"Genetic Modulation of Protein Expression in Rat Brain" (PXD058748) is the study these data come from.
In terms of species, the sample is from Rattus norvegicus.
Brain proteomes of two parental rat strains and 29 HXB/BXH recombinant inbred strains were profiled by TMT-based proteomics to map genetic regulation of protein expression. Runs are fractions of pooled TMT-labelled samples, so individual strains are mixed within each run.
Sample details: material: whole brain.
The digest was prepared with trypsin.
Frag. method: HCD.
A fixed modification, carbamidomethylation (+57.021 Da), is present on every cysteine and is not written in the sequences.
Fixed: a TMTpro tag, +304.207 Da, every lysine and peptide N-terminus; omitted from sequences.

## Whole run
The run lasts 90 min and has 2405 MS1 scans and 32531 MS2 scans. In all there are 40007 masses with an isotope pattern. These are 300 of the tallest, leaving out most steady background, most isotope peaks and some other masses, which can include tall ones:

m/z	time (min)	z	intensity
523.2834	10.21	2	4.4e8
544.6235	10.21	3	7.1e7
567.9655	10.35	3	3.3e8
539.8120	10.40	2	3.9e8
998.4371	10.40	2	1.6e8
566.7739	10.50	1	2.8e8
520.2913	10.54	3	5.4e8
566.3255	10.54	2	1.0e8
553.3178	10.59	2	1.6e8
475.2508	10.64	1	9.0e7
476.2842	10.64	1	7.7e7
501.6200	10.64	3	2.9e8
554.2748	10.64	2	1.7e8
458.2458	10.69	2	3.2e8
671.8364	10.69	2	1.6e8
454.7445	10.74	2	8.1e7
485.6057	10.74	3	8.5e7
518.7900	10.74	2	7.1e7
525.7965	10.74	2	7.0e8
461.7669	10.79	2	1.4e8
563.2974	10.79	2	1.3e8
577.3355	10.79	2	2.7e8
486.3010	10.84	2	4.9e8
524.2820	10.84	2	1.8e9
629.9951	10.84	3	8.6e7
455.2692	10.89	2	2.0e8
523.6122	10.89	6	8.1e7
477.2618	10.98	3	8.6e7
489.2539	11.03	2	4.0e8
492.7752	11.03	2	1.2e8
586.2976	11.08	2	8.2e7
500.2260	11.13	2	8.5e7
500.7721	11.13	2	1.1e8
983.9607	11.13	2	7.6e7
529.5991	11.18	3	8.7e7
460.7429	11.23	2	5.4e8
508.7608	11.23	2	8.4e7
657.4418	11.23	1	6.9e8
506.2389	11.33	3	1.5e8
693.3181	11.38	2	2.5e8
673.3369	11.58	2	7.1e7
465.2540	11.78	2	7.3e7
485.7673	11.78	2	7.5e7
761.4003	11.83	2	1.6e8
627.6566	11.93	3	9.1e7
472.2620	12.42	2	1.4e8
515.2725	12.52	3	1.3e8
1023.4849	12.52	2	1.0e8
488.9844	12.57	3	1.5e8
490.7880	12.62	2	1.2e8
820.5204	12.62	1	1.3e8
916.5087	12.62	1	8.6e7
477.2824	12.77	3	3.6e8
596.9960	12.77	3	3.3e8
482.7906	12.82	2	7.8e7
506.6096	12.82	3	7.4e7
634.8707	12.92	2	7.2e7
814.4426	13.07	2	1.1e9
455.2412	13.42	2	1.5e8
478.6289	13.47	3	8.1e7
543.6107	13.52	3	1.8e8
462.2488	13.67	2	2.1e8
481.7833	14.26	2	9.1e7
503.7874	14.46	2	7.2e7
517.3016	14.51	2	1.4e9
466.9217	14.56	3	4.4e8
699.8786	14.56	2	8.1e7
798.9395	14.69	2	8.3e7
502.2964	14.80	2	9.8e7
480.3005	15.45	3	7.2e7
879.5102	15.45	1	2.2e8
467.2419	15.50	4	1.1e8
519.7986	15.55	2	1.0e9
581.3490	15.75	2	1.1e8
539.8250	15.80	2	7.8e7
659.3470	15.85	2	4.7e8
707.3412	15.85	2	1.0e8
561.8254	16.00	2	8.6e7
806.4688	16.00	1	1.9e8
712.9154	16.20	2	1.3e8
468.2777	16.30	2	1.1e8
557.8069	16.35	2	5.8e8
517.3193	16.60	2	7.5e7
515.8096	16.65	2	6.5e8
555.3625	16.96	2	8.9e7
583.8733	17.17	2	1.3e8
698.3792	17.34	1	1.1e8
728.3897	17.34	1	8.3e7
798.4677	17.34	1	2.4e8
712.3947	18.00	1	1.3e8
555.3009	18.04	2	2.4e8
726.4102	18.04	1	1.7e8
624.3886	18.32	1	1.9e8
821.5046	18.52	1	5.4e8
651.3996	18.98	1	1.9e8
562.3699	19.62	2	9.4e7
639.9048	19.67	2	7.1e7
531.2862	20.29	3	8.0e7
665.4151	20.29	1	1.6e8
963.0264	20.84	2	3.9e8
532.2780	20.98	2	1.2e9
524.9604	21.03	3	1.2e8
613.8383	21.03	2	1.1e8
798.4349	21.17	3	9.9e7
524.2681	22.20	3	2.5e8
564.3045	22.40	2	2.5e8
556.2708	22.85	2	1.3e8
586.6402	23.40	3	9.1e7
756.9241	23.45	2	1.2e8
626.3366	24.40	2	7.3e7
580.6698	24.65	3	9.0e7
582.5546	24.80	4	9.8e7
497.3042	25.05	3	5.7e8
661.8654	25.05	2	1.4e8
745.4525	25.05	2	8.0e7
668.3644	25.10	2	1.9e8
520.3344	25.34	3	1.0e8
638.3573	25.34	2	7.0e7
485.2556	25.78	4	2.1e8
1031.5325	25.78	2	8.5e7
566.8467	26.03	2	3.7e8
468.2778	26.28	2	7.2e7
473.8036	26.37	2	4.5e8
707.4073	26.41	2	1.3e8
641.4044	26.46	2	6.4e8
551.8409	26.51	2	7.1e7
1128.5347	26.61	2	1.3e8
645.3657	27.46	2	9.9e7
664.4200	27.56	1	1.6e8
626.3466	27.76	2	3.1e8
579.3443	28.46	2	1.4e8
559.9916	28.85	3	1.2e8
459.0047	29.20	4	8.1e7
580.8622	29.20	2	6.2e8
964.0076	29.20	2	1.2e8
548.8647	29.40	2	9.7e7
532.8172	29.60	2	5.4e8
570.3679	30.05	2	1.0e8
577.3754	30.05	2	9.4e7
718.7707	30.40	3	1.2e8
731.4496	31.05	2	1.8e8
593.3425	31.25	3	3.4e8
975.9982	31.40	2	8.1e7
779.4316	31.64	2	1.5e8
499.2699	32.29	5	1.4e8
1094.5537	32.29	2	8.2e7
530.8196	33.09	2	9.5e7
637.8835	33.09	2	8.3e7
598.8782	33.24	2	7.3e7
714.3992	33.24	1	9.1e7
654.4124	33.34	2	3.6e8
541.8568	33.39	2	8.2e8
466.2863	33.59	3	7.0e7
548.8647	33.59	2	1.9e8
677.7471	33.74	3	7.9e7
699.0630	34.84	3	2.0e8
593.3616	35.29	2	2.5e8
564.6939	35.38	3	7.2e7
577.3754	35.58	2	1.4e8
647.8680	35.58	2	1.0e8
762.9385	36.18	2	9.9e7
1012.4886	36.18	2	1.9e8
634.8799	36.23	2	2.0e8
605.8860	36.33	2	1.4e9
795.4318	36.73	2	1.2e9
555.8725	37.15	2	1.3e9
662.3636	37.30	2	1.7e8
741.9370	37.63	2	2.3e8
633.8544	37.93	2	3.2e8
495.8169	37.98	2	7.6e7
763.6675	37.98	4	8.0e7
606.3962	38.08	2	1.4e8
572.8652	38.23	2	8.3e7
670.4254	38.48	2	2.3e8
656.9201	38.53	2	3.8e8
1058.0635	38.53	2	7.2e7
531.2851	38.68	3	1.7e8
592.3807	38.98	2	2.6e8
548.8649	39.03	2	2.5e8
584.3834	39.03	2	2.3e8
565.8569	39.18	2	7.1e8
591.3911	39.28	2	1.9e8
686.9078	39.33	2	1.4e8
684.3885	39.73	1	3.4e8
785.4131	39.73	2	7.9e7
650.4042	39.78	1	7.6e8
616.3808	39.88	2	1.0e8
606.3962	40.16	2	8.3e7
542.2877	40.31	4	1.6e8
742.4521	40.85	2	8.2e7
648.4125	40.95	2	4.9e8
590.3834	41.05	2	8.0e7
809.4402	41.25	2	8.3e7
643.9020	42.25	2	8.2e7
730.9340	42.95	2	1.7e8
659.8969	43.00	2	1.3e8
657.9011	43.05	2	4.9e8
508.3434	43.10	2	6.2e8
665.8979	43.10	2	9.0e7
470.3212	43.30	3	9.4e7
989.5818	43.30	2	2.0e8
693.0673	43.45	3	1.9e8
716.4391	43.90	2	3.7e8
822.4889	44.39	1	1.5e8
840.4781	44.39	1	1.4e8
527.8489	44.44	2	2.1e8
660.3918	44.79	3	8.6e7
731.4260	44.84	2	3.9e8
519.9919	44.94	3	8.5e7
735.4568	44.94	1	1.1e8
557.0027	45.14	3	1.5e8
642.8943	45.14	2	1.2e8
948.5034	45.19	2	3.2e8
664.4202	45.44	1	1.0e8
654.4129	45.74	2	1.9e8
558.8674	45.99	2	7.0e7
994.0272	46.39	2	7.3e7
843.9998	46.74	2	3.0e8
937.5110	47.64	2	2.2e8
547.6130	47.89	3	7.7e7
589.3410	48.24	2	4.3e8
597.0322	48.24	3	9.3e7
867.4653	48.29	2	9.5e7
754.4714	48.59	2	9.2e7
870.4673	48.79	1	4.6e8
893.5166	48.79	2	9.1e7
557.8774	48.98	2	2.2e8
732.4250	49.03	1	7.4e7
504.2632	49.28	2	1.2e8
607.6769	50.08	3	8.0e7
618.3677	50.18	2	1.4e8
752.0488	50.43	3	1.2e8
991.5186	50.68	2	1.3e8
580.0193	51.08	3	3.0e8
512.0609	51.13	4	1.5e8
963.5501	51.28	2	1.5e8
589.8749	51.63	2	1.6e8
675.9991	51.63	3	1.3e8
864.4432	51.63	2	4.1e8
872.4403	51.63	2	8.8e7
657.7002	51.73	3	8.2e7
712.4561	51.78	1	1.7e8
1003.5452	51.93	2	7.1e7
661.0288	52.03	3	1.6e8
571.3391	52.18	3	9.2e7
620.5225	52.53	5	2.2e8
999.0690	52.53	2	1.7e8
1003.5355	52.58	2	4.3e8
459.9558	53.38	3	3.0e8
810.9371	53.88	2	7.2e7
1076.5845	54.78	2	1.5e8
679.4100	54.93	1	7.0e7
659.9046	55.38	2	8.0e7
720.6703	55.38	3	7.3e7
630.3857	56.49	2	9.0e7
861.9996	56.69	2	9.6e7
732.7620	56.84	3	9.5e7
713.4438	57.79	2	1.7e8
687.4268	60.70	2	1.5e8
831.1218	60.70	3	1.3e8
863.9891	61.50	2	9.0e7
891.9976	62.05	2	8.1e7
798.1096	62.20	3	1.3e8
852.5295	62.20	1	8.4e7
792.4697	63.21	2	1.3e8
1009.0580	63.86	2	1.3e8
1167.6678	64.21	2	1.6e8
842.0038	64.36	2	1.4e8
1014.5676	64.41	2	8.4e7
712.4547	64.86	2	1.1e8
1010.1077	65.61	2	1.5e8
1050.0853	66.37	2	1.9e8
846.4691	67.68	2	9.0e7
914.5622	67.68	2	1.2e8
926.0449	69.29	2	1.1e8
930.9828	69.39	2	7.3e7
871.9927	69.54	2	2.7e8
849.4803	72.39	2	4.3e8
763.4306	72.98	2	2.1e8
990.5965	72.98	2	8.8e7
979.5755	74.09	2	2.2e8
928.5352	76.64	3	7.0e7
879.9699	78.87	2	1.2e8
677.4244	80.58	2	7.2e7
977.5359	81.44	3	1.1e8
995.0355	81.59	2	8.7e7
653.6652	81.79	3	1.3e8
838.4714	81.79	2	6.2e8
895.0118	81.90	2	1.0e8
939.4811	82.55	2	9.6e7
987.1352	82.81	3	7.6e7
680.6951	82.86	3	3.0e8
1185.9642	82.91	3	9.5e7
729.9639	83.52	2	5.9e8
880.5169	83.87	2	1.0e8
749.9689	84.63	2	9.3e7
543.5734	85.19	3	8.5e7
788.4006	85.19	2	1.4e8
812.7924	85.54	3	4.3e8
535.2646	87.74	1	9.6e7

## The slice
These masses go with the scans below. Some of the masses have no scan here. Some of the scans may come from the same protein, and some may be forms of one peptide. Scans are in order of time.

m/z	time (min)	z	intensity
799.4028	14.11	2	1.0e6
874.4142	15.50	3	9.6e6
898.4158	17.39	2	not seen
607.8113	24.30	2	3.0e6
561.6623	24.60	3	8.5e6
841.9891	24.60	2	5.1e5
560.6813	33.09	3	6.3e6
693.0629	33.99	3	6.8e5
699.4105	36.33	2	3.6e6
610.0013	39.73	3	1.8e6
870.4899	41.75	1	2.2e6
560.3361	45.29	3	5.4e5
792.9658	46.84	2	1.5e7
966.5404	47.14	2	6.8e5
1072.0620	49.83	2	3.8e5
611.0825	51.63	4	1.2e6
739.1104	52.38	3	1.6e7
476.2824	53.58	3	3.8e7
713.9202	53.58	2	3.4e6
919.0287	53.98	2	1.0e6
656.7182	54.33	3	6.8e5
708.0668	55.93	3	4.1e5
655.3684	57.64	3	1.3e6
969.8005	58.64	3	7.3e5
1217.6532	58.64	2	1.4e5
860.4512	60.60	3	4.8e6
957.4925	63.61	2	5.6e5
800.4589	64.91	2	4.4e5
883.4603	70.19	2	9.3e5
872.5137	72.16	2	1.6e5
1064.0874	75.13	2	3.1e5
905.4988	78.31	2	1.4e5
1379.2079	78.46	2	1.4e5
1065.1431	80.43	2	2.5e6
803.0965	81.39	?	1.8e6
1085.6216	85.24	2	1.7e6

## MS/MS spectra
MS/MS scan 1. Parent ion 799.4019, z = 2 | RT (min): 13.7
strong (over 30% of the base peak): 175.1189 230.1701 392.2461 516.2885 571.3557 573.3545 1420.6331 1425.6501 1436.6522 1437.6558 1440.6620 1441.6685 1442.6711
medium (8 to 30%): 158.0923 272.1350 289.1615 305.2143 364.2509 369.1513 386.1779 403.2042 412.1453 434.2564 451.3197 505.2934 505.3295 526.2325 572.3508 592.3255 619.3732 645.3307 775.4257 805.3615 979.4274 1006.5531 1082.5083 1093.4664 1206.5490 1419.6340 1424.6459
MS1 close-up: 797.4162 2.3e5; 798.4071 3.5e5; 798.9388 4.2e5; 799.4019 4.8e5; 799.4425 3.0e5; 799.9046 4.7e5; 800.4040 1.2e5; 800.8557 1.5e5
Peak labels:
mz,ion
175.1189,y1 +R
289.1615,y2 +N
403.2042,y3 +N
516.2885,y4 +I
645.3307,y5 +E
805.3615,y6 +C
979.4274,y8 +SS
1093.4664,y9 +N
1206.5490,y10 +I
392.2461,b1 +S
505.3295,b2 +I
619.3732,b3 +N
1082.5083,b7
158.0923,y1-NH3
272.1350,y2-NH3
386.1779,y3-NH3
775.4257,b5-H2O
364.2509,a1
305.2143,intact tag
Sequence: SINSSCEINNR [very high, 99%]

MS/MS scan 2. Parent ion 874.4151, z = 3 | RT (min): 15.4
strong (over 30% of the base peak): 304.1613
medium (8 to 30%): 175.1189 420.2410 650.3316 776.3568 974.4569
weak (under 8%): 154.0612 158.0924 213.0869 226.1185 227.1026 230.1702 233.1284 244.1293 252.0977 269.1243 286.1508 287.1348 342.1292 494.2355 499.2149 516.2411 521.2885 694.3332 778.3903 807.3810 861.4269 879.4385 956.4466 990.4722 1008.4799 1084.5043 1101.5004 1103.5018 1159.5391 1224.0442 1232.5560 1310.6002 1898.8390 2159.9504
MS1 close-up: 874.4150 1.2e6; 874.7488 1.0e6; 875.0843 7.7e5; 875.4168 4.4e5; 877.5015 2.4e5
Peak labels:
mz,ion
175.1189,y1 +R
304.1613,y2 +E
516.2411,y4 +PD
776.3568,y6 +PY
974.4569,y8 +PT
1103.5018,y9 +E
694.3332,y11²⁺ +QR
807.3810,y13²⁺ +PE
1101.5004,y18²⁺
420.2410,b1 +D
521.2885,b2 +T
650.3316,b3 +E
778.3903,b4 +Q
879.4385,b5 +T
1008.4799,b6 +E
1159.5391,b17²⁺
158.0924,y1-NH3
286.1508,y2-H2O
287.1348,y2-NH3
499.2149,y4-NH3
956.4466,y8-H2O
861.4269,b5-H2O
990.4722,b6-H2O
213.0869,PD internal
227.1026,EP internal
342.1292,PDE internal
Sequence: DTEQTEPEQREPTPYPDER [very high, 99%]

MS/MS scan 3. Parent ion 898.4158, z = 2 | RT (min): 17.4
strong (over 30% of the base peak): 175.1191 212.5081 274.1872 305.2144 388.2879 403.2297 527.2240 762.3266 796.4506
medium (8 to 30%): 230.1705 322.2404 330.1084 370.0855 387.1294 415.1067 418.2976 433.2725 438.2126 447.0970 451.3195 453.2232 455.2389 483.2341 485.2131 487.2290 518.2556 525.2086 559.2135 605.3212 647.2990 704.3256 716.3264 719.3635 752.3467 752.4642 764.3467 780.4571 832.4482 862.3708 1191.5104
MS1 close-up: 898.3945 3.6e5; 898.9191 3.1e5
Peak labels:
mz,ion
175.1191,y1 +R
274.1872,y2 +V
403.2297,y3 +E
518.2556,y4 +D
647.2990,y5 +E
762.3266,y6 +D
1191.5104,y10
433.2725,b1 +Q
605.3212,b3 +GD
719.3635,b4 +N
832.4482,b5 +I
305.2144,intact tag
Sequence: QGDNISDDEDEVR [very high, 99%]

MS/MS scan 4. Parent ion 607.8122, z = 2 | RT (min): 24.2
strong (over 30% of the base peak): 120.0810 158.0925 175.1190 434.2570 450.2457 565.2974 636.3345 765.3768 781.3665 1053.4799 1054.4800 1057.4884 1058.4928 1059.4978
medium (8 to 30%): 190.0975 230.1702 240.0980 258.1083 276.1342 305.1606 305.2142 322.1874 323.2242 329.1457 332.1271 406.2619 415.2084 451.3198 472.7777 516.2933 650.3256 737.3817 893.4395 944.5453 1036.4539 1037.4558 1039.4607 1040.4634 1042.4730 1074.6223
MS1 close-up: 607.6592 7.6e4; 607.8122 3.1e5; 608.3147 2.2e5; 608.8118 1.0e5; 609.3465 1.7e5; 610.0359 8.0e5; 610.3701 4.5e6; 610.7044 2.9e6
Peak labels:
mz,ion
175.1190,y1 +R
322.1874,y2 +F
450.2457,y3 +Q
650.3256,y5 +AE
781.3665,y6 +M
434.2570,b1 +E
565.2974,b2 +M
636.3345,b3 +A
765.3768,b4 +E
893.4395,b5 +Q
158.0925,y1-NH3
305.1606,y2-NH3
406.2619,a1
737.3817,a4
240.0980,EQ-H2O internal
258.1083,EQ internal
276.1342,QF internal
329.1457,AEQ internal
332.1271,MAE internal
120.0810,immonium F
305.2142,intact tag
Sequence: EMAEQFR [very high, 99%]

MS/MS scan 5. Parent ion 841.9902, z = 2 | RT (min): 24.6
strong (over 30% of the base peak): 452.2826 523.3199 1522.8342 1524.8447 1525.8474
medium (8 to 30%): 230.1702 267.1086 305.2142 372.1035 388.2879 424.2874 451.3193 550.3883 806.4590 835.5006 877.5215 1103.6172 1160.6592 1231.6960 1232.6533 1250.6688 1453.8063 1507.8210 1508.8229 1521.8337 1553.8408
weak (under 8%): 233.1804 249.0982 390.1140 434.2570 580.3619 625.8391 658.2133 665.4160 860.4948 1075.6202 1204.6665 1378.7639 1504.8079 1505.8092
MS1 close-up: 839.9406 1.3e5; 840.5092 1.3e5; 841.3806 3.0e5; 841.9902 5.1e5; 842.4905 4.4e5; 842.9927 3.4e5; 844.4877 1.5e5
Peak labels:
mz,ion
451.3193,y1 +K
580.3619,y2 +E
806.4590,y4 +PE
1160.6592,y7 +PTR
1231.6960,y8 +A
452.2826,b1 +F
523.3199,b2 +A
877.5215,b5 +PTR
1103.6172,b7 +PE
1232.6533,b8 +E
860.4948,b5-NH3
424.2874,a1
1075.6202,a7
1204.6665,a8
305.2142,intact tag
Sequence: FAPTRPEEK [very high, 99%]

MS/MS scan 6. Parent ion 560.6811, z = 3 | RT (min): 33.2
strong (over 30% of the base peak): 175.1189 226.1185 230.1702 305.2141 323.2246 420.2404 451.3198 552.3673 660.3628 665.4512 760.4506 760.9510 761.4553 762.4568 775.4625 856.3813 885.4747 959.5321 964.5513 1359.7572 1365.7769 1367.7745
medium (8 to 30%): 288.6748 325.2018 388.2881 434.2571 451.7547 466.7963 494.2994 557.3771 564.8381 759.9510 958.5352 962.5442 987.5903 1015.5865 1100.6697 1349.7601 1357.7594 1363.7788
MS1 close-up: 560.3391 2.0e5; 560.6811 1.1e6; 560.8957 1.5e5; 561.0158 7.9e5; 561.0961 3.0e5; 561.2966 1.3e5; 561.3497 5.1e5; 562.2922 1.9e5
Peak labels:
mz,ion
451.3198,y1 +K
552.3673,y2 +T
665.4512,y3 +L
420.2404,b1 +D
288.6748,b2²⁺ +R
451.7547,b5²⁺ +TPQ
1015.5865,b6 +I
564.8381,b7²⁺ +L
660.3628,b3-NH3
885.4747,b5-NH3
987.5903,a6
305.2141,intact tag
Sequence: DRTPQILTK [very high, 99%]

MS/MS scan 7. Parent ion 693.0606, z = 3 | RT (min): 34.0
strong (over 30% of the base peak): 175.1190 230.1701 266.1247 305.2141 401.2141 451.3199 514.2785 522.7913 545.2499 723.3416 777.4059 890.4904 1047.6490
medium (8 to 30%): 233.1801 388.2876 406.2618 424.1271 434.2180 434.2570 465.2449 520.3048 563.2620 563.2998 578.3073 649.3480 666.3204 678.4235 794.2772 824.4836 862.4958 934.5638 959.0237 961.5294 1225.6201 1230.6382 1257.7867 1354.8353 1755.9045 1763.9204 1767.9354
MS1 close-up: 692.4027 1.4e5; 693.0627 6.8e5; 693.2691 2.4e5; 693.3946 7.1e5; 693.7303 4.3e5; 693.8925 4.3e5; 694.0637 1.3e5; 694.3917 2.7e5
Peak labels:
mz,ion
175.1190,y1 +R
401.2141,y3 +PE
934.5638,y5 +TK
1047.6490,y6 +I
1257.7867,y8 +PI
1354.8353,y9 +P
465.2449,b1 +C
666.3204,b4 +GSG
723.3416,b5 +G
305.2141,intact tag
Sequence: CGSGGPPIITKPER [very high, 99%]

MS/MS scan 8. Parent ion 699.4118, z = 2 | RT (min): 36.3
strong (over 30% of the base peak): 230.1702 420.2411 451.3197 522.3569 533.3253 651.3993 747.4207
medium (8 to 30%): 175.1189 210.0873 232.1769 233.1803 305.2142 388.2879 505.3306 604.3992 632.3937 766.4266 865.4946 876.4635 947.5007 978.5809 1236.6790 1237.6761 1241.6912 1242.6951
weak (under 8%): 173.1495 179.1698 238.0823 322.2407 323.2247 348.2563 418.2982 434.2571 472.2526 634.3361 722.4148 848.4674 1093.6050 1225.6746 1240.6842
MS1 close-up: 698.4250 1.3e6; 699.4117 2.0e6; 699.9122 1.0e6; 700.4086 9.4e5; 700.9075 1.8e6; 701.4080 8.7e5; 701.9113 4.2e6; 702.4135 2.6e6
Peak labels:
mz,ion
451.3197,y1 +K
522.3569,y2 +A
651.3993,y3 +E
766.4266,y4 +D
865.4946,y5 +V
978.5809,y6 +L
420.2411,b1 +D
533.3253,b2 +L
632.3937,b3 +V
747.4207,b4 +D
876.4635,b5 +E
947.5007,b6 +A
848.4674,y5-NH3
505.3306,a2
604.3992,a3
305.2142,intact tag
Sequence: DLVDEAK [very high, 99%]

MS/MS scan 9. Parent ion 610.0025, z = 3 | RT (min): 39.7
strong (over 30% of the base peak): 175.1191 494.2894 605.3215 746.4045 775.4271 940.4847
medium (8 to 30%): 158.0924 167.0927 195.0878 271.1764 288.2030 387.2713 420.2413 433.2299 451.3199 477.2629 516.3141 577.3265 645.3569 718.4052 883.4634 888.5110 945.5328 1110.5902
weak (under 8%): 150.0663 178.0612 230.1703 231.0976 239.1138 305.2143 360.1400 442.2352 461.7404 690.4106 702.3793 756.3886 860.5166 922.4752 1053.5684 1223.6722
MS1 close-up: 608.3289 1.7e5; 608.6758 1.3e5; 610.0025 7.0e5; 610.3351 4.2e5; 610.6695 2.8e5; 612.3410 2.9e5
Peak labels:
mz,ion
175.1191,y1 +R
288.2030,y2 +L
387.2713,y3 +V
516.3141,y4 +E
645.3569,y5 +E
746.4045,y6 +T
883.4634,y7 +H
442.2352,y7²⁺
940.4847,y8 +G
1053.5684,y9 +L
1110.5902,y10 +G
1223.6722,y11 +L
420.2413,b1 +D
477.2629,b2 +G
605.3215,b3 +Q
718.4052,b4 +L
775.4271,b5 +G
888.5110,b6 +L
945.5328,b7 +G
158.0924,y1-NH3
271.1764,y2-NH3
433.2299,y7-H2O²⁺
922.4752,y8-H2O
461.7404,y8-H2O²⁺
577.3265,a3
690.4106,a4
860.5166,a6
167.0927,GH-CO internal
195.0878,GH internal
231.0976,TE internal
239.1138,HT internal
360.1400,TEE internal
305.2143,intact tag
Sequence: DGQLGLGHTEEVLR [very high, 99%]

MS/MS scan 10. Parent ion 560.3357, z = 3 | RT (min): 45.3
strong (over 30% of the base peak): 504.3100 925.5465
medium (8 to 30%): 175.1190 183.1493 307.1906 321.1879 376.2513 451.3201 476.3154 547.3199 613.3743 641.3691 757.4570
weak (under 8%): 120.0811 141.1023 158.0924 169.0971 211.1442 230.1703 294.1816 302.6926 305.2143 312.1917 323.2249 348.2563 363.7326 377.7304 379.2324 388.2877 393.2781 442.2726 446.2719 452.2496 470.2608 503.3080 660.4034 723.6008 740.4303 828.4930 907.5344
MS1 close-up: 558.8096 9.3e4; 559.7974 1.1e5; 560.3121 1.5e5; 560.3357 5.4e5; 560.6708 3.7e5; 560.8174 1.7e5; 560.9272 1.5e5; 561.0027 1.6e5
Peak labels:
mz,ion
175.1190,y1 +R
446.2719,y4 +SAL
547.3199,y5 +T
660.4034,y6 +I
757.4570,y7 +P
379.2324,y7²⁺
828.4930,y8 +A
925.5465,y9 +P
376.2513,b1 +A
504.3100,b2 +Q
641.3691,b3 +H
321.1879,b3²⁺
377.7304,b4²⁺ +L
158.0924,y1-NH3
740.4303,y7-NH3
907.5344,y9-H2O
348.2563,a1
476.3154,a2
613.3743,a3
141.1023,PA-CO internal
169.0971,PA internal
183.1493,LP-CO internal
211.1442,LP internal
294.1816,PIT-H2O internal
312.1917,PIT internal
470.2608,PITSA internal
305.2143,intact tag
Sequence: AQHLPAPITSALR [very high, 99%]

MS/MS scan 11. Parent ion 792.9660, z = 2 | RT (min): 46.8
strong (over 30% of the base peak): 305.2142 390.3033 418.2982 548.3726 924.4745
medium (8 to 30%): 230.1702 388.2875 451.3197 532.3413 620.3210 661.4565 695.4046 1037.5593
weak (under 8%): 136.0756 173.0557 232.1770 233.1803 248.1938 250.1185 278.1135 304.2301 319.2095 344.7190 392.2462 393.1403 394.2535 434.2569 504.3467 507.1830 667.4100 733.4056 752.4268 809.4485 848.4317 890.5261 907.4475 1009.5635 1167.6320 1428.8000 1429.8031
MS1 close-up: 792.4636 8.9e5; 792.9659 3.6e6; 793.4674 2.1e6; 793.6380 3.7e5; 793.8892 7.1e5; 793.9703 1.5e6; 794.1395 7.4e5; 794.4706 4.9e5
Peak labels:
mz,ion
451.3197,y1 +K
548.3726,y2 +P
661.4565,y3 +I
890.5261,y6 +GGD
1167.6320,y8 +NY
418.2982,b1 +I
532.3413,b2 +N
695.4046,b3 +Y
752.4268,b4 +G
809.4485,b5 +G
924.4745,b6 +D
1037.5593,b7 +I
907.4475,b6-NH3
390.3033,a1
504.3467,a2
667.4100,a3
1009.5635,a7
173.0557,GD internal
250.1185,NY-CO internal
278.1135,NY internal
393.1403,YGGD internal
136.0756,immonium Y
305.2142,intact tag
Sequence: INYGGDIPK [very high, 99%]

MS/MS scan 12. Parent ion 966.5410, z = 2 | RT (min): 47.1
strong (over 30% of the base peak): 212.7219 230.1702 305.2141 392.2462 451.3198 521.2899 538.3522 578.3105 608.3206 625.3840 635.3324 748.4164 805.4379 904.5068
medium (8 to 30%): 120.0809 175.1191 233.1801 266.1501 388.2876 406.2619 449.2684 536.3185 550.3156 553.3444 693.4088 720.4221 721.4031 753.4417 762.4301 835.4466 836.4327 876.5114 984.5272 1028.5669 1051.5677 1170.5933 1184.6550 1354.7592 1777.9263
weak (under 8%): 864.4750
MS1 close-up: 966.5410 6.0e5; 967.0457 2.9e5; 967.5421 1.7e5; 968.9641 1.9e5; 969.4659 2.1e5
Peak labels:
mz,ion
451.3198,y1 +K
538.3522,y2 +S
625.3840,y3 +S
753.4417,y4 +Q
1028.5669,y6 +FQ
1184.6550,y8 +GV
1354.7592,y10 +GL
392.2462,b1 +S
449.2684,b2 +G
578.3105,b3 +E
635.3324,b4 +G
748.4164,b5 +L
805.4379,b6 +G
904.5068,b7 +V
1051.5677,b8 +F
864.4750,y5-NH3
550.3156,a3
720.4221,a5
876.5114,a7
120.0809,immonium F
305.2141,intact tag
Sequence: SGEGLGVFQQSSK [very high, 99%]
Probably co-isolated: TLNEADCATVPPAIR, charge 2, m/z 966.51; its peaks: y1 175.1191, y5 553.3444, b4 762.4301, y9 984.5272, y11 1170.5933

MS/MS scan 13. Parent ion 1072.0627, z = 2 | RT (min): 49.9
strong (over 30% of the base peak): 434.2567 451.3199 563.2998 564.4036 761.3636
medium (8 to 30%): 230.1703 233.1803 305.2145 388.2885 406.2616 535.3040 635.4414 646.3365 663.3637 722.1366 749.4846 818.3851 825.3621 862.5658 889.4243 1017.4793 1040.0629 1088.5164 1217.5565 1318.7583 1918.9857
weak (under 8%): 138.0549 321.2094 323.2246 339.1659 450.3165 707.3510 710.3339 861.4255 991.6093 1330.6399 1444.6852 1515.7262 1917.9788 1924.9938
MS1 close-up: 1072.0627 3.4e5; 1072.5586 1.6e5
Peak labels:
mz,ion
451.3199,y1 +K
564.4036,y2 +L
635.4414,y3 +A
749.4846,y4 +N
862.5658,y5 +L
991.6093,y6 +E
1318.7583,y10
434.2567,b1 +E
563.2998,b2 +E
710.3339,b3 +M[+15.9949]
825.3621,b4 +D
646.3365,b3-CH4SO
761.3636,b4-CH4SO
818.3851,b5-CH4SO
889.4243,b6-CH4SO
1017.4793,b7-CH4SO
1088.5164,b8-CH4SO
1217.5565,b9-CH4SO
1330.6399,b10-CH4SO
1444.6852,b11-CH4SO
1515.7262,b12-CH4SO
406.2616,a1
535.3040,a2
1040.0629,precursor-CH4SO²⁺
305.2145,intact tag
Sequence: EEM[+15.9949]DGAQAELNALK [very high, 99%]

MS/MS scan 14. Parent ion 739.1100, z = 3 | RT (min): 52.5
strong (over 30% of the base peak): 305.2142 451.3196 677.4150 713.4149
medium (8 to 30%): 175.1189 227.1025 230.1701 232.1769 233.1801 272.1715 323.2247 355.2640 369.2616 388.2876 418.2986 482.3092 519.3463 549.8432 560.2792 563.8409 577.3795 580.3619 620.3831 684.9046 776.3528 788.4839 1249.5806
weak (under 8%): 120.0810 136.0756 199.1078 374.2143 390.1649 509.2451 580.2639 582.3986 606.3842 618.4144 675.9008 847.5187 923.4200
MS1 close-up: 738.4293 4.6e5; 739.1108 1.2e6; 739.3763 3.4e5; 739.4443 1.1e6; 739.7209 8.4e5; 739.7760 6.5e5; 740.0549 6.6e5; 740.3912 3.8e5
Peak labels:
mz,ion
451.3196,y1 +K
580.3619,y2 +E
677.4150,y3 +P
847.5187,y5 +GL
369.2616,b1²⁺ +K
482.3092,b3²⁺ +PE
563.8409,b4²⁺ +Y
620.3831,b5²⁺ +L
684.9046,b6²⁺ +E
713.4149,b7²⁺ +G
675.9008,b6-H2O²⁺
199.1078,PE-CO internal
227.1025,PE internal
390.1649,PEY internal
136.0756,immonium Y
305.2142,intact tag
Sequence: KPEYLEGLPEK [very high, 99%]

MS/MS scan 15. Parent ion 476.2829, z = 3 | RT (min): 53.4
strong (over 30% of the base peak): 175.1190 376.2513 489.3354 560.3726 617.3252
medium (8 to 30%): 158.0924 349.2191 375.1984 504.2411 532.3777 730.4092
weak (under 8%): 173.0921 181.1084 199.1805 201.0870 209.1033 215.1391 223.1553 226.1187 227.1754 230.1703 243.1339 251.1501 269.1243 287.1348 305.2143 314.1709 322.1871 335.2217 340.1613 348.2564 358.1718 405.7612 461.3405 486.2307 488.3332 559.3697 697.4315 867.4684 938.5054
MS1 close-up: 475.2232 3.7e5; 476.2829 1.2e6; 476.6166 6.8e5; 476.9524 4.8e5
Peak labels:
mz,ion
175.1190,y1 +R
375.1984,y3 +AE
504.2411,y4 +E
617.3252,y5 +L
730.4092,y6 +L
867.4684,y7 +H
938.5054,y8 +A
376.2513,b1 +A
489.3354,b2 +L
560.3726,b3 +A
697.4315,b4 +H
349.2191,b4²⁺
405.7612,b5²⁺ +L
158.0924,y1-NH3
287.1348,y2-NH3
358.1718,y3-NH3
486.2307,y4-H2O
348.2564,a1
461.3405,a2
532.3777,a3
173.0921,EA-CO internal
181.1084,AH-CO internal
199.1805,LL-CO internal
201.0870,EA internal
209.1033,AH internal
215.1391,LE-CO internal
223.1553,HL-CO internal
227.1754,LL internal
243.1339,LE internal
251.1501,HL internal
314.1709,LEA internal
322.1871,LAH internal
305.2143,intact tag
Sequence: ALAHLLEAER [very high, 99%]

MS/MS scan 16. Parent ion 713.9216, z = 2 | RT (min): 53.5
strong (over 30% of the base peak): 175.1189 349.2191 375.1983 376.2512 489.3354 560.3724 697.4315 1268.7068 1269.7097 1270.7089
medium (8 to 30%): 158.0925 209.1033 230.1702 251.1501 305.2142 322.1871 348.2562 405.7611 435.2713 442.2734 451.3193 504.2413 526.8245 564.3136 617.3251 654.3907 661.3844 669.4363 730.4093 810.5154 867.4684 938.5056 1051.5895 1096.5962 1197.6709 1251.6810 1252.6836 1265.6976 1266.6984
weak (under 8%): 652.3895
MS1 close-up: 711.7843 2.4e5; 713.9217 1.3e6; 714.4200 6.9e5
The same neutral mass as scan 15, in a different charge state and at about the same time. Recurring here: that scan's b5²⁺, y1, y3, y4, y5, y6, y7 and y8.
Peak labels:
mz,ion
175.1189,y1 +R
375.1983,y3 +AE
504.2413,y4 +E
617.3251,y5 +L
730.4093,y6 +L
867.4684,y7 +H
938.5056,y8 +A
1051.5895,y9 +L
376.2512,b1 +A
489.3354,b2 +L
560.3724,b3 +A
697.4315,b4 +H
810.5154,b5 +L
405.7611,b5²⁺
526.8245,b7²⁺ +LE
158.0925,y1-NH3
348.2562,a1
669.4363,a4
209.1033,AH internal
251.1501,HL internal
322.1871,LAH internal
435.2713,LAHL internal
305.2142,intact tag
Sequence: ALAHLLEAER [very high, 99%]

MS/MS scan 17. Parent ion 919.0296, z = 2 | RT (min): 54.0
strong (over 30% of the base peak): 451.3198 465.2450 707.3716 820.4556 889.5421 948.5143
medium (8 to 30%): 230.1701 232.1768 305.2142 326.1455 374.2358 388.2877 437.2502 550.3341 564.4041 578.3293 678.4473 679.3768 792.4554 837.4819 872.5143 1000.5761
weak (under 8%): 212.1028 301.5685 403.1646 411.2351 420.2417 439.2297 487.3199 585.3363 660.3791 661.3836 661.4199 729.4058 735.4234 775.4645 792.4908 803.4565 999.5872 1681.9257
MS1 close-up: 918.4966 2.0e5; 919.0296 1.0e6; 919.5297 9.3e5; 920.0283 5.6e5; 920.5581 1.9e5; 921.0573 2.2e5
Peak labels:
mz,ion
451.3198,y1 +K
564.4041,y2 +L
678.4473,y3 +N
792.4908,y4 +N
889.5421,y5 +P
465.2450,b1 +C
578.3293,b2 +L
707.3716,b3 +E
820.4556,b4 +L
948.5143,b5 +Q
661.4199,y3-NH3
775.4645,y4-NH3
872.5143,y5-NH3
1000.5761,y6-NH3
437.2502,a1
550.3341,a2
679.3768,a3
792.4554,a4
212.1028,PN internal
326.1455,PNN internal
439.2297,PNNL internal
305.2142,intact tag
Sequence: CLELQPNNLK [very high, 99%]

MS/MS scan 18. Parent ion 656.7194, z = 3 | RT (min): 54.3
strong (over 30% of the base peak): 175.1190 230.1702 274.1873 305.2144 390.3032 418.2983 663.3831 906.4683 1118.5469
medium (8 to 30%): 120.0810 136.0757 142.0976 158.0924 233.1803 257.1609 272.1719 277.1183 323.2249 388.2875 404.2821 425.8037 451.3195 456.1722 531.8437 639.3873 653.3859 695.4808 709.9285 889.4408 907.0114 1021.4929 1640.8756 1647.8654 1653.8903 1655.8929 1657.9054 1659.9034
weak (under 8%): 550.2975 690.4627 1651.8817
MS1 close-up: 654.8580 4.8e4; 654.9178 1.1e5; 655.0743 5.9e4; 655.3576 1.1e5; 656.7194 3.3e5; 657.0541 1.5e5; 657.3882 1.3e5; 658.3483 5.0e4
Peak labels:
mz,ion
175.1190,y1 +R
274.1873,y2 +V
550.2975,y4 +FE
663.3831,y5 +L
906.4683,y7 +NE
1021.4929,y8 +D
1118.5469,y9 +P
418.2983,b1 +I
425.8037,b2²⁺ +K
531.8437,b4²⁺ +PD
653.3859,b6²⁺ +NE
709.9285,b7²⁺ +L
158.0924,y1-NH3
257.1609,y2-NH3
889.4408,y7-NH3
390.3032,a1
277.1183,FE internal
456.1722,PDNE internal
120.0810,immonium F
305.2144,intact tag
Sequence: IKPDNELFEVR [very high, 99%]

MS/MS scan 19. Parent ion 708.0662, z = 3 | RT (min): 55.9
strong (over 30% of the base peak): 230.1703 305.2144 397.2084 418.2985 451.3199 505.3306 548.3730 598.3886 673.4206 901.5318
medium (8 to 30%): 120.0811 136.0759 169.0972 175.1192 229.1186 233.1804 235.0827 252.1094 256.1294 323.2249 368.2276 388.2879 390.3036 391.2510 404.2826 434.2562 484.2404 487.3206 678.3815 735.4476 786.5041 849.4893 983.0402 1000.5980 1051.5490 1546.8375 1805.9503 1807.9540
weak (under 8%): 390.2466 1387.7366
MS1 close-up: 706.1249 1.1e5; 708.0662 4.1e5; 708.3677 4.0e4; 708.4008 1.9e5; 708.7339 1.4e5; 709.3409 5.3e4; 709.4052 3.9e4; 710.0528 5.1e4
Peak labels:
mz,ion
451.3199,y1 +K
598.3886,y2 +F
735.4476,y3 +H
368.2276,y3²⁺
849.4893,y4 +N
1051.5490,y6 +SD
418.2985,b1 +L
505.3306,b2 +S
673.4206,b4 +PA
786.5041,b5 +L
901.5318,b6 +D
1000.5980,b7 +V
1387.7366,b11
487.3206,b2-H2O
390.3036,a1
169.0972,PA internal
229.1186,LD internal
252.1094,NH internal
256.1294,SPA internal
397.2084,PALD internal
120.0811,immonium F
305.2144,intact tag
Sequence: LSPALDVASDNHFK [very high, 99%]

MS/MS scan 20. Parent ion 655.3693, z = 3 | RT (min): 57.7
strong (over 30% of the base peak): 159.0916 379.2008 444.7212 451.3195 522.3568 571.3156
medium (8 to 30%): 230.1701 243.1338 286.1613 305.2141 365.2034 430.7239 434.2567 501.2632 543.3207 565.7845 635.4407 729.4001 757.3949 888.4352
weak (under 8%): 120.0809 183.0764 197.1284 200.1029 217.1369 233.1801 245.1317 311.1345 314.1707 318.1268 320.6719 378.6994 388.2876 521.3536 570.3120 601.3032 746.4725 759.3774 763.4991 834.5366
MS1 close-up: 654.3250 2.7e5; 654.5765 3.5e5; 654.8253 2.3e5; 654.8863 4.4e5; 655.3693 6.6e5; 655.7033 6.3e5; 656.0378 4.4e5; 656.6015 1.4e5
Peak labels:
mz,ion
451.3195,y1 +K
522.3568,y2 +A
635.4407,y3 +L
763.4991,y4 +Q
834.5366,y5 +A
434.2567,b1 +E
571.3156,b2 +H
286.1613,b2²⁺
757.3949,b3 +W
379.2008,b3²⁺
888.4352,b4 +M
444.7212,b4²⁺
501.2632,b5²⁺ +L
565.7845,b6²⁺ +E
601.3032,b7²⁺ +A
746.4725,y4-NH3
543.3207,a2
729.4001,a3
200.1029,AQ internal
217.1369,ML-CO internal
243.1338,LE internal
245.1317,ML internal
314.1707,LEA internal
318.1268,WM internal
159.0916,immonium W
305.2141,intact tag
Sequence: EHWMLEAQLAK [very high, 99%]

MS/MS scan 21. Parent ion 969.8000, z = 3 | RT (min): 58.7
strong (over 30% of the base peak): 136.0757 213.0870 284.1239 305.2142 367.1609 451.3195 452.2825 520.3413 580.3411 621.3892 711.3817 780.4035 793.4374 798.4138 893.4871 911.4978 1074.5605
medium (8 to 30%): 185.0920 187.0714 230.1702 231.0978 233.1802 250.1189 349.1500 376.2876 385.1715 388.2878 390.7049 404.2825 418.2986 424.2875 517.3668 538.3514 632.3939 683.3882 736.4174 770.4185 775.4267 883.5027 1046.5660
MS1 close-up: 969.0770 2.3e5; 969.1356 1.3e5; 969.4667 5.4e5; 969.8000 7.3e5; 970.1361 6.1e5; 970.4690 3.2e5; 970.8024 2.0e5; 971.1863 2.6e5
Peak labels:
mz,ion
451.3195,y1 +K
538.3514,y2 +S
452.2825,b1 +F
580.3411,b2 +Q
711.3817,b3 +M
798.4138,b4 +S
911.4978,b5 +L
1074.5605,b6 +Y
520.3413,y2-H2O
621.3892,y3-CH4SO
736.4174,y4-CH4SO
793.4374,y5-CH4SO
780.4035,b4-H2O
893.4871,b5-H2O
424.2875,a1
683.3882,a3
770.4185,a4
883.5027,a5
1046.5660,a6
185.0920,PD-CO internal
187.0714,DA internal
213.0870,PD internal
231.0978,TE internal
284.1239,PDA internal
385.1715,PDAT internal
136.0757,immonium Y
305.2142,intact tag
Sequence: FQMSLYPDATEGENYGDM[+15.9949]SK [high, 90%]

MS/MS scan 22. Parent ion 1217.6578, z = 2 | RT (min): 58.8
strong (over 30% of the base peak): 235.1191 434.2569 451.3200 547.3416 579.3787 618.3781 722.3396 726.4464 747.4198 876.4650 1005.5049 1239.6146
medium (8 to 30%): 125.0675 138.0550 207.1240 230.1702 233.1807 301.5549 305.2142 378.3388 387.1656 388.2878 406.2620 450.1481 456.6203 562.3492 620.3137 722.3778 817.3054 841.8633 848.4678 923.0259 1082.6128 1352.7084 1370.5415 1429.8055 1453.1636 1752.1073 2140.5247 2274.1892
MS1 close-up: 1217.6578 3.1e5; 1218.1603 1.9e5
Peak labels:
mz,ion
451.3200,y1 +K
579.3787,y2 +Q
726.4464,y3 +F
1082.6128,y6 +VEQ
1429.8055,y9 +PHL
434.2569,b1 +E
547.3416,b2 +L
618.3781,b3 +A
747.4198,b4 +E
876.4650,b5 +E
1005.5049,b6 +E
1239.6146,b8 +PH
620.3137,b8²⁺
1352.7084,b9 +L
562.3492,y2-NH3
406.2620,a1
848.4678,a5
207.1240,PH-CO internal
235.1191,PH internal
305.2142,intact tag
Sequence: ELAEEEPHLVEQFQK [very high, 99%]

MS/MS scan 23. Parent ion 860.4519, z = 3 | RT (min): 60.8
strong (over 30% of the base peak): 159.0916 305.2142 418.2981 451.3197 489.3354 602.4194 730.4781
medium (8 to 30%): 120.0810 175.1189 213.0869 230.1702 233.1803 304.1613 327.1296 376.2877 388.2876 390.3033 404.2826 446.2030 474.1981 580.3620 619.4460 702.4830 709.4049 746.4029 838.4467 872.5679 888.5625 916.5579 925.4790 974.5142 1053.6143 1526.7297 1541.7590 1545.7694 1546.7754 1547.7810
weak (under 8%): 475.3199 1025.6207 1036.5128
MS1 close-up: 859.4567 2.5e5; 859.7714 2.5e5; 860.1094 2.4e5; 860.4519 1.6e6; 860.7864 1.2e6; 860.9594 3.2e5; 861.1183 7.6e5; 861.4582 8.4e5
Peak labels:
mz,ion
451.3197,y1 +K
580.3620,y2 +E
709.4049,y3 +E
838.4467,y4 +E
925.4790,y5 +S
1526.7297,y10
418.2981,b1 +L
489.3354,b2 +A
602.4194,b3 +L
730.4781,b4 +Q
916.5579,b5 +W
1053.6143,b6 +H
1036.5128,y6-NH3
390.3033,a1
702.4830,a4
888.5625,a5
1025.6207,a6
213.0869,PD internal
327.1296,PDN internal
474.1981,PDNF internal
120.0810,immonium F
159.0916,immonium W
305.2142,intact tag
Sequence: LALQWHPDNFQSEEEK [very high, 99%]

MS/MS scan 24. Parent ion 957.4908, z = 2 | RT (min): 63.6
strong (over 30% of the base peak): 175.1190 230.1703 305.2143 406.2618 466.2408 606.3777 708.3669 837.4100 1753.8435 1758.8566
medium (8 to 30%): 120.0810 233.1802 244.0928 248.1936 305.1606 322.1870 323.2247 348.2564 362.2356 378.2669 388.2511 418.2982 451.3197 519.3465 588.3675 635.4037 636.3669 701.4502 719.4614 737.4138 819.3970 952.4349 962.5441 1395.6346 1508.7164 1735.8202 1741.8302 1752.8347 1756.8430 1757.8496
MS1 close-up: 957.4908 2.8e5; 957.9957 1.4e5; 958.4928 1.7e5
Peak labels:
mz,ion
175.1190,y1 +R
322.1870,y2 +F
466.2408,y4 +GS
708.3669,y6 +IE
837.4100,y7 +E
952.4349,y8 +D
1395.6346,y12
1508.7164,y13 +L
406.2618,b1 +T
519.3465,b2 +L
606.3777,b3 +S
719.4614,b4 +I
962.5441,b6 +NE
305.1606,y2-NH3
819.3970,y7-H2O
588.3675,b3-H2O
701.4502,b4-H2O
378.2669,a1
244.0928,NE internal
120.0810,immonium F
305.2143,intact tag
Sequence: TLSINEDEIEGSFR [very high, 99%]

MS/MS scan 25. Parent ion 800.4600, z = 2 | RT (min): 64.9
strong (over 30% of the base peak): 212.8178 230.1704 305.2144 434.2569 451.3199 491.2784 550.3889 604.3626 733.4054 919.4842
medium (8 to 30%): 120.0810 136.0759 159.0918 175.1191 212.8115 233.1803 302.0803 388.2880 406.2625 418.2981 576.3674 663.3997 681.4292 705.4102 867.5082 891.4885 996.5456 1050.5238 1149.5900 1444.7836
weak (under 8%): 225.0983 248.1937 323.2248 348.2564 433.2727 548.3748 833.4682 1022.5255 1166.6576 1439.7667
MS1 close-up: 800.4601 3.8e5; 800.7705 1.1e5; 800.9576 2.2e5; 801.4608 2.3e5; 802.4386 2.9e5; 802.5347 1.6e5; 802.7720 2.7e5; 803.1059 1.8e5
Peak labels:
mz,ion
451.3199,y1 +K
550.3889,y2 +V
681.4292,y3 +M
867.5082,y4 +W
996.5456,y5 +E
1166.6576,y7 +GI
434.2569,b1 +E
491.2784,b2 +G
604.3626,b3 +I
733.4054,b4 +E
919.4842,b5 +W
1050.5238,b6 +M
1149.5900,b7 +V
406.2625,a1
576.3674,a3
705.4102,a4
891.4885,a5
1022.5255,a6
159.0918,immonium W
305.2144,intact tag
Sequence: EGIEWMVK [very high, 99%]

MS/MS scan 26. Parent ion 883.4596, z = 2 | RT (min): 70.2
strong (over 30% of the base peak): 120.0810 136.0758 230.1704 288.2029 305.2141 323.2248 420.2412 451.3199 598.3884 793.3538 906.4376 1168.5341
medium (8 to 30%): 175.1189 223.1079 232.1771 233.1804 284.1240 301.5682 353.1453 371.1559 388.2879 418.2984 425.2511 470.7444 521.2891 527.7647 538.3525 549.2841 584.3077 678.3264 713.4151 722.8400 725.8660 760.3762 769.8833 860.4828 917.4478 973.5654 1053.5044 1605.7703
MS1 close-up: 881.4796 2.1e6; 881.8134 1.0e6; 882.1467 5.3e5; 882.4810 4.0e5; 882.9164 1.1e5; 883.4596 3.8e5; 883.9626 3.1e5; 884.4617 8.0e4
Peak labels:
mz,ion
451.3199,y1 +K
598.3884,y2 +F
713.4151,y3 +D
860.4828,y4 +F
973.5654,y5 +L
420.2412,b1 +D
549.2841,b2 +E
678.3264,b3 +E
793.3538,b4 +D
906.4376,b5 +L
1053.5044,b6 +F
1168.5341,b7 +D
521.2891,a2
120.0810,immonium F
305.2141,intact tag
Sequence: DEEDLFDFK [very high, 99%]

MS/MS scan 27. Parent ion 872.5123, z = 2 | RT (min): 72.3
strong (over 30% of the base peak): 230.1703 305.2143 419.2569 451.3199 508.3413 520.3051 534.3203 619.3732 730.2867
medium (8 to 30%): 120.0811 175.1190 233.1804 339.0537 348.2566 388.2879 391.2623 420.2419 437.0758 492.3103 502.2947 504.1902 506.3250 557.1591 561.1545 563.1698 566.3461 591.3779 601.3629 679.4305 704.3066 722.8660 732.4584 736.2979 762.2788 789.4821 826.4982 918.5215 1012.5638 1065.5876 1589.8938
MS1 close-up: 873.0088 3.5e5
Peak labels:
mz,ion
451.3199,y1 +K
566.3461,y2 +D
679.4305,y3 +I
826.4982,y4 +F
1012.5638,y6 +GE
419.2569,b1 +N
520.3051,b2 +T
619.3732,b3 +V
732.4584,b4 +L
789.4821,b5 +G
918.5215,b6 +E
1065.5876,b7 +F
502.2947,b2-H2O
601.3629,b3-H2O
391.2623,a1
492.3103,a2
591.3779,a3
120.0811,immonium F
305.2143,intact tag
Sequence: NTVLGEFIDK [very high, 99%]

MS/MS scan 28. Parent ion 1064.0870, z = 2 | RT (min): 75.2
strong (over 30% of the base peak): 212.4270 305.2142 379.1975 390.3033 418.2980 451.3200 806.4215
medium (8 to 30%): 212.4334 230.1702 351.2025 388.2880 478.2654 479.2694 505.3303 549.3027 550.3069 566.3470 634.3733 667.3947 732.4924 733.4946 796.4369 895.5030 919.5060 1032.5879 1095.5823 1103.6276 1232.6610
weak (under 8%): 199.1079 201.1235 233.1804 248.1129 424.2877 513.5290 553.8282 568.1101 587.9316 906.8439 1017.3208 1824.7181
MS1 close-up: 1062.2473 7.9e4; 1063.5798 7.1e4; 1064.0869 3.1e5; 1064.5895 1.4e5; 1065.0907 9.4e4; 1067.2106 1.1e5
Peak labels:
mz,ion
451.3200,y1 +K
566.3470,y2 +D
667.3947,y3 +T
796.4369,y4 +E
895.5030,y5 +V
1095.5823,y7 +AE
418.2980,b1 +I
505.3303,b2 +S
634.3733,b3 +E
806.4215,b5 +GD
919.5060,b6 +L
1032.5879,b7 +I
1103.6276,b8 +A
1232.6610,b9 +E
390.3033,a1
305.2142,intact tag
Sequence: ISEGDLIAEVETDK [very high, 99%]

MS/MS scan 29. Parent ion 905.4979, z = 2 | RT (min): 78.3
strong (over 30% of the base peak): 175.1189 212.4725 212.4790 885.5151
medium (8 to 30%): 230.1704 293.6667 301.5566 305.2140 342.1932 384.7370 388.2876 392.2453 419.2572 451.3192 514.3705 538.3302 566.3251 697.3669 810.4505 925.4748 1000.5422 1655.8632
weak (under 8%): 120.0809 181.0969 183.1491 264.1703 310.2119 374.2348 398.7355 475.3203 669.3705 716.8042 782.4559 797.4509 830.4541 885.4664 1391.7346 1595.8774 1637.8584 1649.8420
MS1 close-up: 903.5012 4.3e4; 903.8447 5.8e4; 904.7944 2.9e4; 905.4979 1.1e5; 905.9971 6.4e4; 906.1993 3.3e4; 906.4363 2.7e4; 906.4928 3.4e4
Peak labels:
mz,ion
175.1189,y1 +R
514.3705,y4 +LLI
885.5151,y8
1000.5422,y9 +D
1391.7346,y12 +FML
419.2572,b1 +N
566.3251,b2 +F
697.3669,b3 +M
810.4505,b4 +L
925.4748,b5 +D
797.4509,y7-NH3
398.7355,y7-H2O²⁺
538.3302,a2
669.3705,a3
782.4559,a4
120.0809,immonium F
305.2140,intact tag
Sequence: NFMLDANGELLIR [very high, 99%]

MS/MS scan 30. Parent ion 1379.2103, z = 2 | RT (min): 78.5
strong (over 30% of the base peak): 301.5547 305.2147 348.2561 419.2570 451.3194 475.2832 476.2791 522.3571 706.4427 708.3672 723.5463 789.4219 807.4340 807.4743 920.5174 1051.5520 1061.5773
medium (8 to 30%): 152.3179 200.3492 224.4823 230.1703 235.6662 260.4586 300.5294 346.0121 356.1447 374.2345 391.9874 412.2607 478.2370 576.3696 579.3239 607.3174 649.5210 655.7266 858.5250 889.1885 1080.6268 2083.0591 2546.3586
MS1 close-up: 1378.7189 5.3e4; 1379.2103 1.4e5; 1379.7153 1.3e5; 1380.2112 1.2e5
Peak labels:
mz,ion
451.3194,y1 +K
522.3571,y2 +A
706.4427,y4 +PS
1061.5773,y7 +PEE
419.2570,b1 +N
476.2791,b2 +G
607.3174,b3 +M
708.3672,b4 +T
807.4340,b5 +V
920.5174,b6 +L
1051.5520,b7 +M
789.4219,b5-H2O
579.3239,a3
356.1447,PEE internal
305.2147,intact tag
Sequence: NGMTVLMMGSADALPEEPSAK [very high, 99%]

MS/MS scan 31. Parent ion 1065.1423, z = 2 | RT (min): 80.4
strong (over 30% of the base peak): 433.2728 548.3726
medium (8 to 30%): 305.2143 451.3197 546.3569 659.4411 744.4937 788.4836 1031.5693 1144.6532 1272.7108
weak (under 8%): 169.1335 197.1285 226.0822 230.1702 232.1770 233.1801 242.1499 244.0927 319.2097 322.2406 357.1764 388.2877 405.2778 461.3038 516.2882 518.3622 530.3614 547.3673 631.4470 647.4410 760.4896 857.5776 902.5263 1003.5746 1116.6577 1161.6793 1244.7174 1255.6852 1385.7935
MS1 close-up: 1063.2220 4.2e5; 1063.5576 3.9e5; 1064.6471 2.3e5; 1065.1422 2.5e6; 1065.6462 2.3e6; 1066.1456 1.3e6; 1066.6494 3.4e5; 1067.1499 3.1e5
Peak labels:
mz,ion
451.3197,y1 +K
548.3726,y2 +P
647.4410,y3 +V
744.4937,y4 +P
857.5776,y5 +I
433.2728,b1 +Q
546.3569,b2 +I
659.4411,b3 +L
788.4836,b4 +E
902.5263,b5 +N
1031.5693,b6 +E
1144.6532,b7 +L
1272.7108,b8 +Q
1385.7935,b9 +I
530.3614,y2-H2O
1255.6852,b8-NH3
405.2778,a1
518.3622,a2
631.4470,a3
760.4896,a4
1003.5746,a6
1116.6577,a7
1244.7174,a8
169.1335,PV-CO internal
197.1285,PV internal
226.0822,EN-H2O internal
242.1499,LQ internal
244.0927,EN internal
357.1764,LEN internal
305.2143,intact tag
Sequence: QILENELQIPVPK [very high, 99%]

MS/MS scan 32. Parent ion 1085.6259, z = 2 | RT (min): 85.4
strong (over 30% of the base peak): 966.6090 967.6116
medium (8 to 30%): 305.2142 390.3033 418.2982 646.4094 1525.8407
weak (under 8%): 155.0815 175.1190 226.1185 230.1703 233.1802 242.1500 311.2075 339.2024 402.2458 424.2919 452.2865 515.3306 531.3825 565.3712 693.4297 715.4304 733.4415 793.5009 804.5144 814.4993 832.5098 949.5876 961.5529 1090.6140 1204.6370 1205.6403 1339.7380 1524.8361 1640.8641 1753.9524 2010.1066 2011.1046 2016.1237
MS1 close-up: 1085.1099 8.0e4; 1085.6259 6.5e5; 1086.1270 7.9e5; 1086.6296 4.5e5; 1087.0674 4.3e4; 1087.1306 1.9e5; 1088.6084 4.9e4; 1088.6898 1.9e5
Peak labels:
mz,ion
175.1190,y1 +R
402.2458,y4 +GAV
515.3306,y5 +L
966.6090,y10
1524.8361,y15
418.2982,b1 +L
531.3825,b2 +L
646.4094,b3 +D
733.4415,b4 +S
832.5098,b5 +V
961.5529,b6 +E
1204.6370,b8 +QD
949.5876,y10-NH3
715.4304,b4-H2O
814.4993,b5-H2O
390.3033,a1
804.5144,a5
155.0815,PG internal
226.1185,PGA internal
242.1500,GAL internal
339.2024,PGAL internal
452.2865,PGALL internal
565.3712,PGALLL internal
305.2142,intact tag
967.6116,y10 13C
1205.6403,b8 13C
Sequence: LLDSVEQDPGALLLGAVR [very high, 99%]

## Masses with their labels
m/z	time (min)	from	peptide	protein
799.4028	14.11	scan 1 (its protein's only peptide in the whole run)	SINSSCEINNR	Pcm1 (rests on one peptide)
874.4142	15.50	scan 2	DTEQTEPEQREPTPYPDER	Map1a
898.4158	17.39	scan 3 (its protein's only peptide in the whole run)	QGDNISDDEDEVR	Stx4 (rests on one peptide)
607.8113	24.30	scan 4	EMAEQFR	Faf1
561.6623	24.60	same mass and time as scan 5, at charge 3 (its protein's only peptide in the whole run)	FAPTRPEEK	Uqcc2 (rests on one peptide)
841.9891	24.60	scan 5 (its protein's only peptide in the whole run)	FAPTRPEEK	Uqcc2 (rests on one peptide)
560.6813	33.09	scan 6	DRTPQILTK	Armt1
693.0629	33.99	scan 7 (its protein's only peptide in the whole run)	CGSGGPPIITKPER	Grm4 (rests on one peptide)
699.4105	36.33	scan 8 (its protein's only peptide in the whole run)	DLVDEAK	Klhl20 (or a close relative) (rests on one peptide)
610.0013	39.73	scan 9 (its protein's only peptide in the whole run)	DGQLGLGHTEEVLR	Sergef (rests on one peptide)
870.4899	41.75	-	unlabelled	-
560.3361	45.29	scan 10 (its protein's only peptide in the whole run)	AQHLPAPITSALR	Atat1 (rests on one peptide)
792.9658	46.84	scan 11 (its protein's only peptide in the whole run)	INYGGDIPK	Sec14l2 (rests on one peptide)
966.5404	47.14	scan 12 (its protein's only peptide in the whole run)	SGEGLGVFQQSSK	Slc15a4 (rests on one peptide)
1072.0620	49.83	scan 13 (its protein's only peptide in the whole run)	EEM[+15.9949]DGAQAELNALK	Tsg101 (rests on one peptide)
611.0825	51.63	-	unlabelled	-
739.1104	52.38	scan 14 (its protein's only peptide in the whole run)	KPEYLEGLPEK	Gstm2 (rests on one peptide)
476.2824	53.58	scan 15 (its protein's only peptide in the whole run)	ALAHLLEAER	Pcsk1n (rests on one peptide)
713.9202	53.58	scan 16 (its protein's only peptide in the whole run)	ALAHLLEAER	Pcsk1n (rests on one peptide)
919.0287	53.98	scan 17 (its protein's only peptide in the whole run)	CLELQPNNLK	Pex5l (rests on one peptide)
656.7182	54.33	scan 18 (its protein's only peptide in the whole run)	IKPDNELFEVR	Golga1 (rests on one peptide)
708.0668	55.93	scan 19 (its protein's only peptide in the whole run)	LSPALDVASDNHFK	Eloa (rests on one peptide)
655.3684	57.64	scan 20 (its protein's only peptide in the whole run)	EHWMLEAQLAK	Ppp1r21 (rests on one peptide)
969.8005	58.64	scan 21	FQMSLYPDATEGENYGDM[+15.9949]SK	Vps13c
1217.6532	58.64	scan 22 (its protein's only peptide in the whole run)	ELAEEEPHLVEQFQK	Peroxisomal biogenesis factor 19 (A6JG24) (rests on one peptide)
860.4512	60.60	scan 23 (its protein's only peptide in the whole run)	LALQWHPDNFQSEEEK	Dnajc3 (rests on one peptide)
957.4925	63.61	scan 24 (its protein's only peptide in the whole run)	TLSINEDEIEGSFR	Ppfibp2 (rests on one peptide)
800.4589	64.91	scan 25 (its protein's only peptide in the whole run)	EGIEWMVK	Arfrp1 (rests on one peptide)
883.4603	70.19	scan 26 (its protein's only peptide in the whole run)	DEEDLFDFK	Phf20l1 (rests on one peptide)
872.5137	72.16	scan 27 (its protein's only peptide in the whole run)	NTVLGEFIDK	Phospho2 (rests on one peptide)
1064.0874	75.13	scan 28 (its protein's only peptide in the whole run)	ISEGDLIAEVETDK	Dlat (rests on one peptide)
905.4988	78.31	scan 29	NFMLDANGELLIR	Cntn1
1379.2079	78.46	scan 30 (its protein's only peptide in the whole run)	NGMTVLMMGSADALPEEPSAK	Usp14 (rests on one peptide)
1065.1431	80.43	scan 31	QILENELQIPVPK	Faf1
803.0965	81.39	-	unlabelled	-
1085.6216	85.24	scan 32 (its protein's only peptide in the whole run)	LLDSVEQDPGALLLGAVR	Mon1b (rests on one peptide)

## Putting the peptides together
- Scans 4 and 31: 2 peptides of FAS-associated factor 1 (Faf1, Q924K2). These scans cover residues 126-138 and 531-537 of its 649 residues.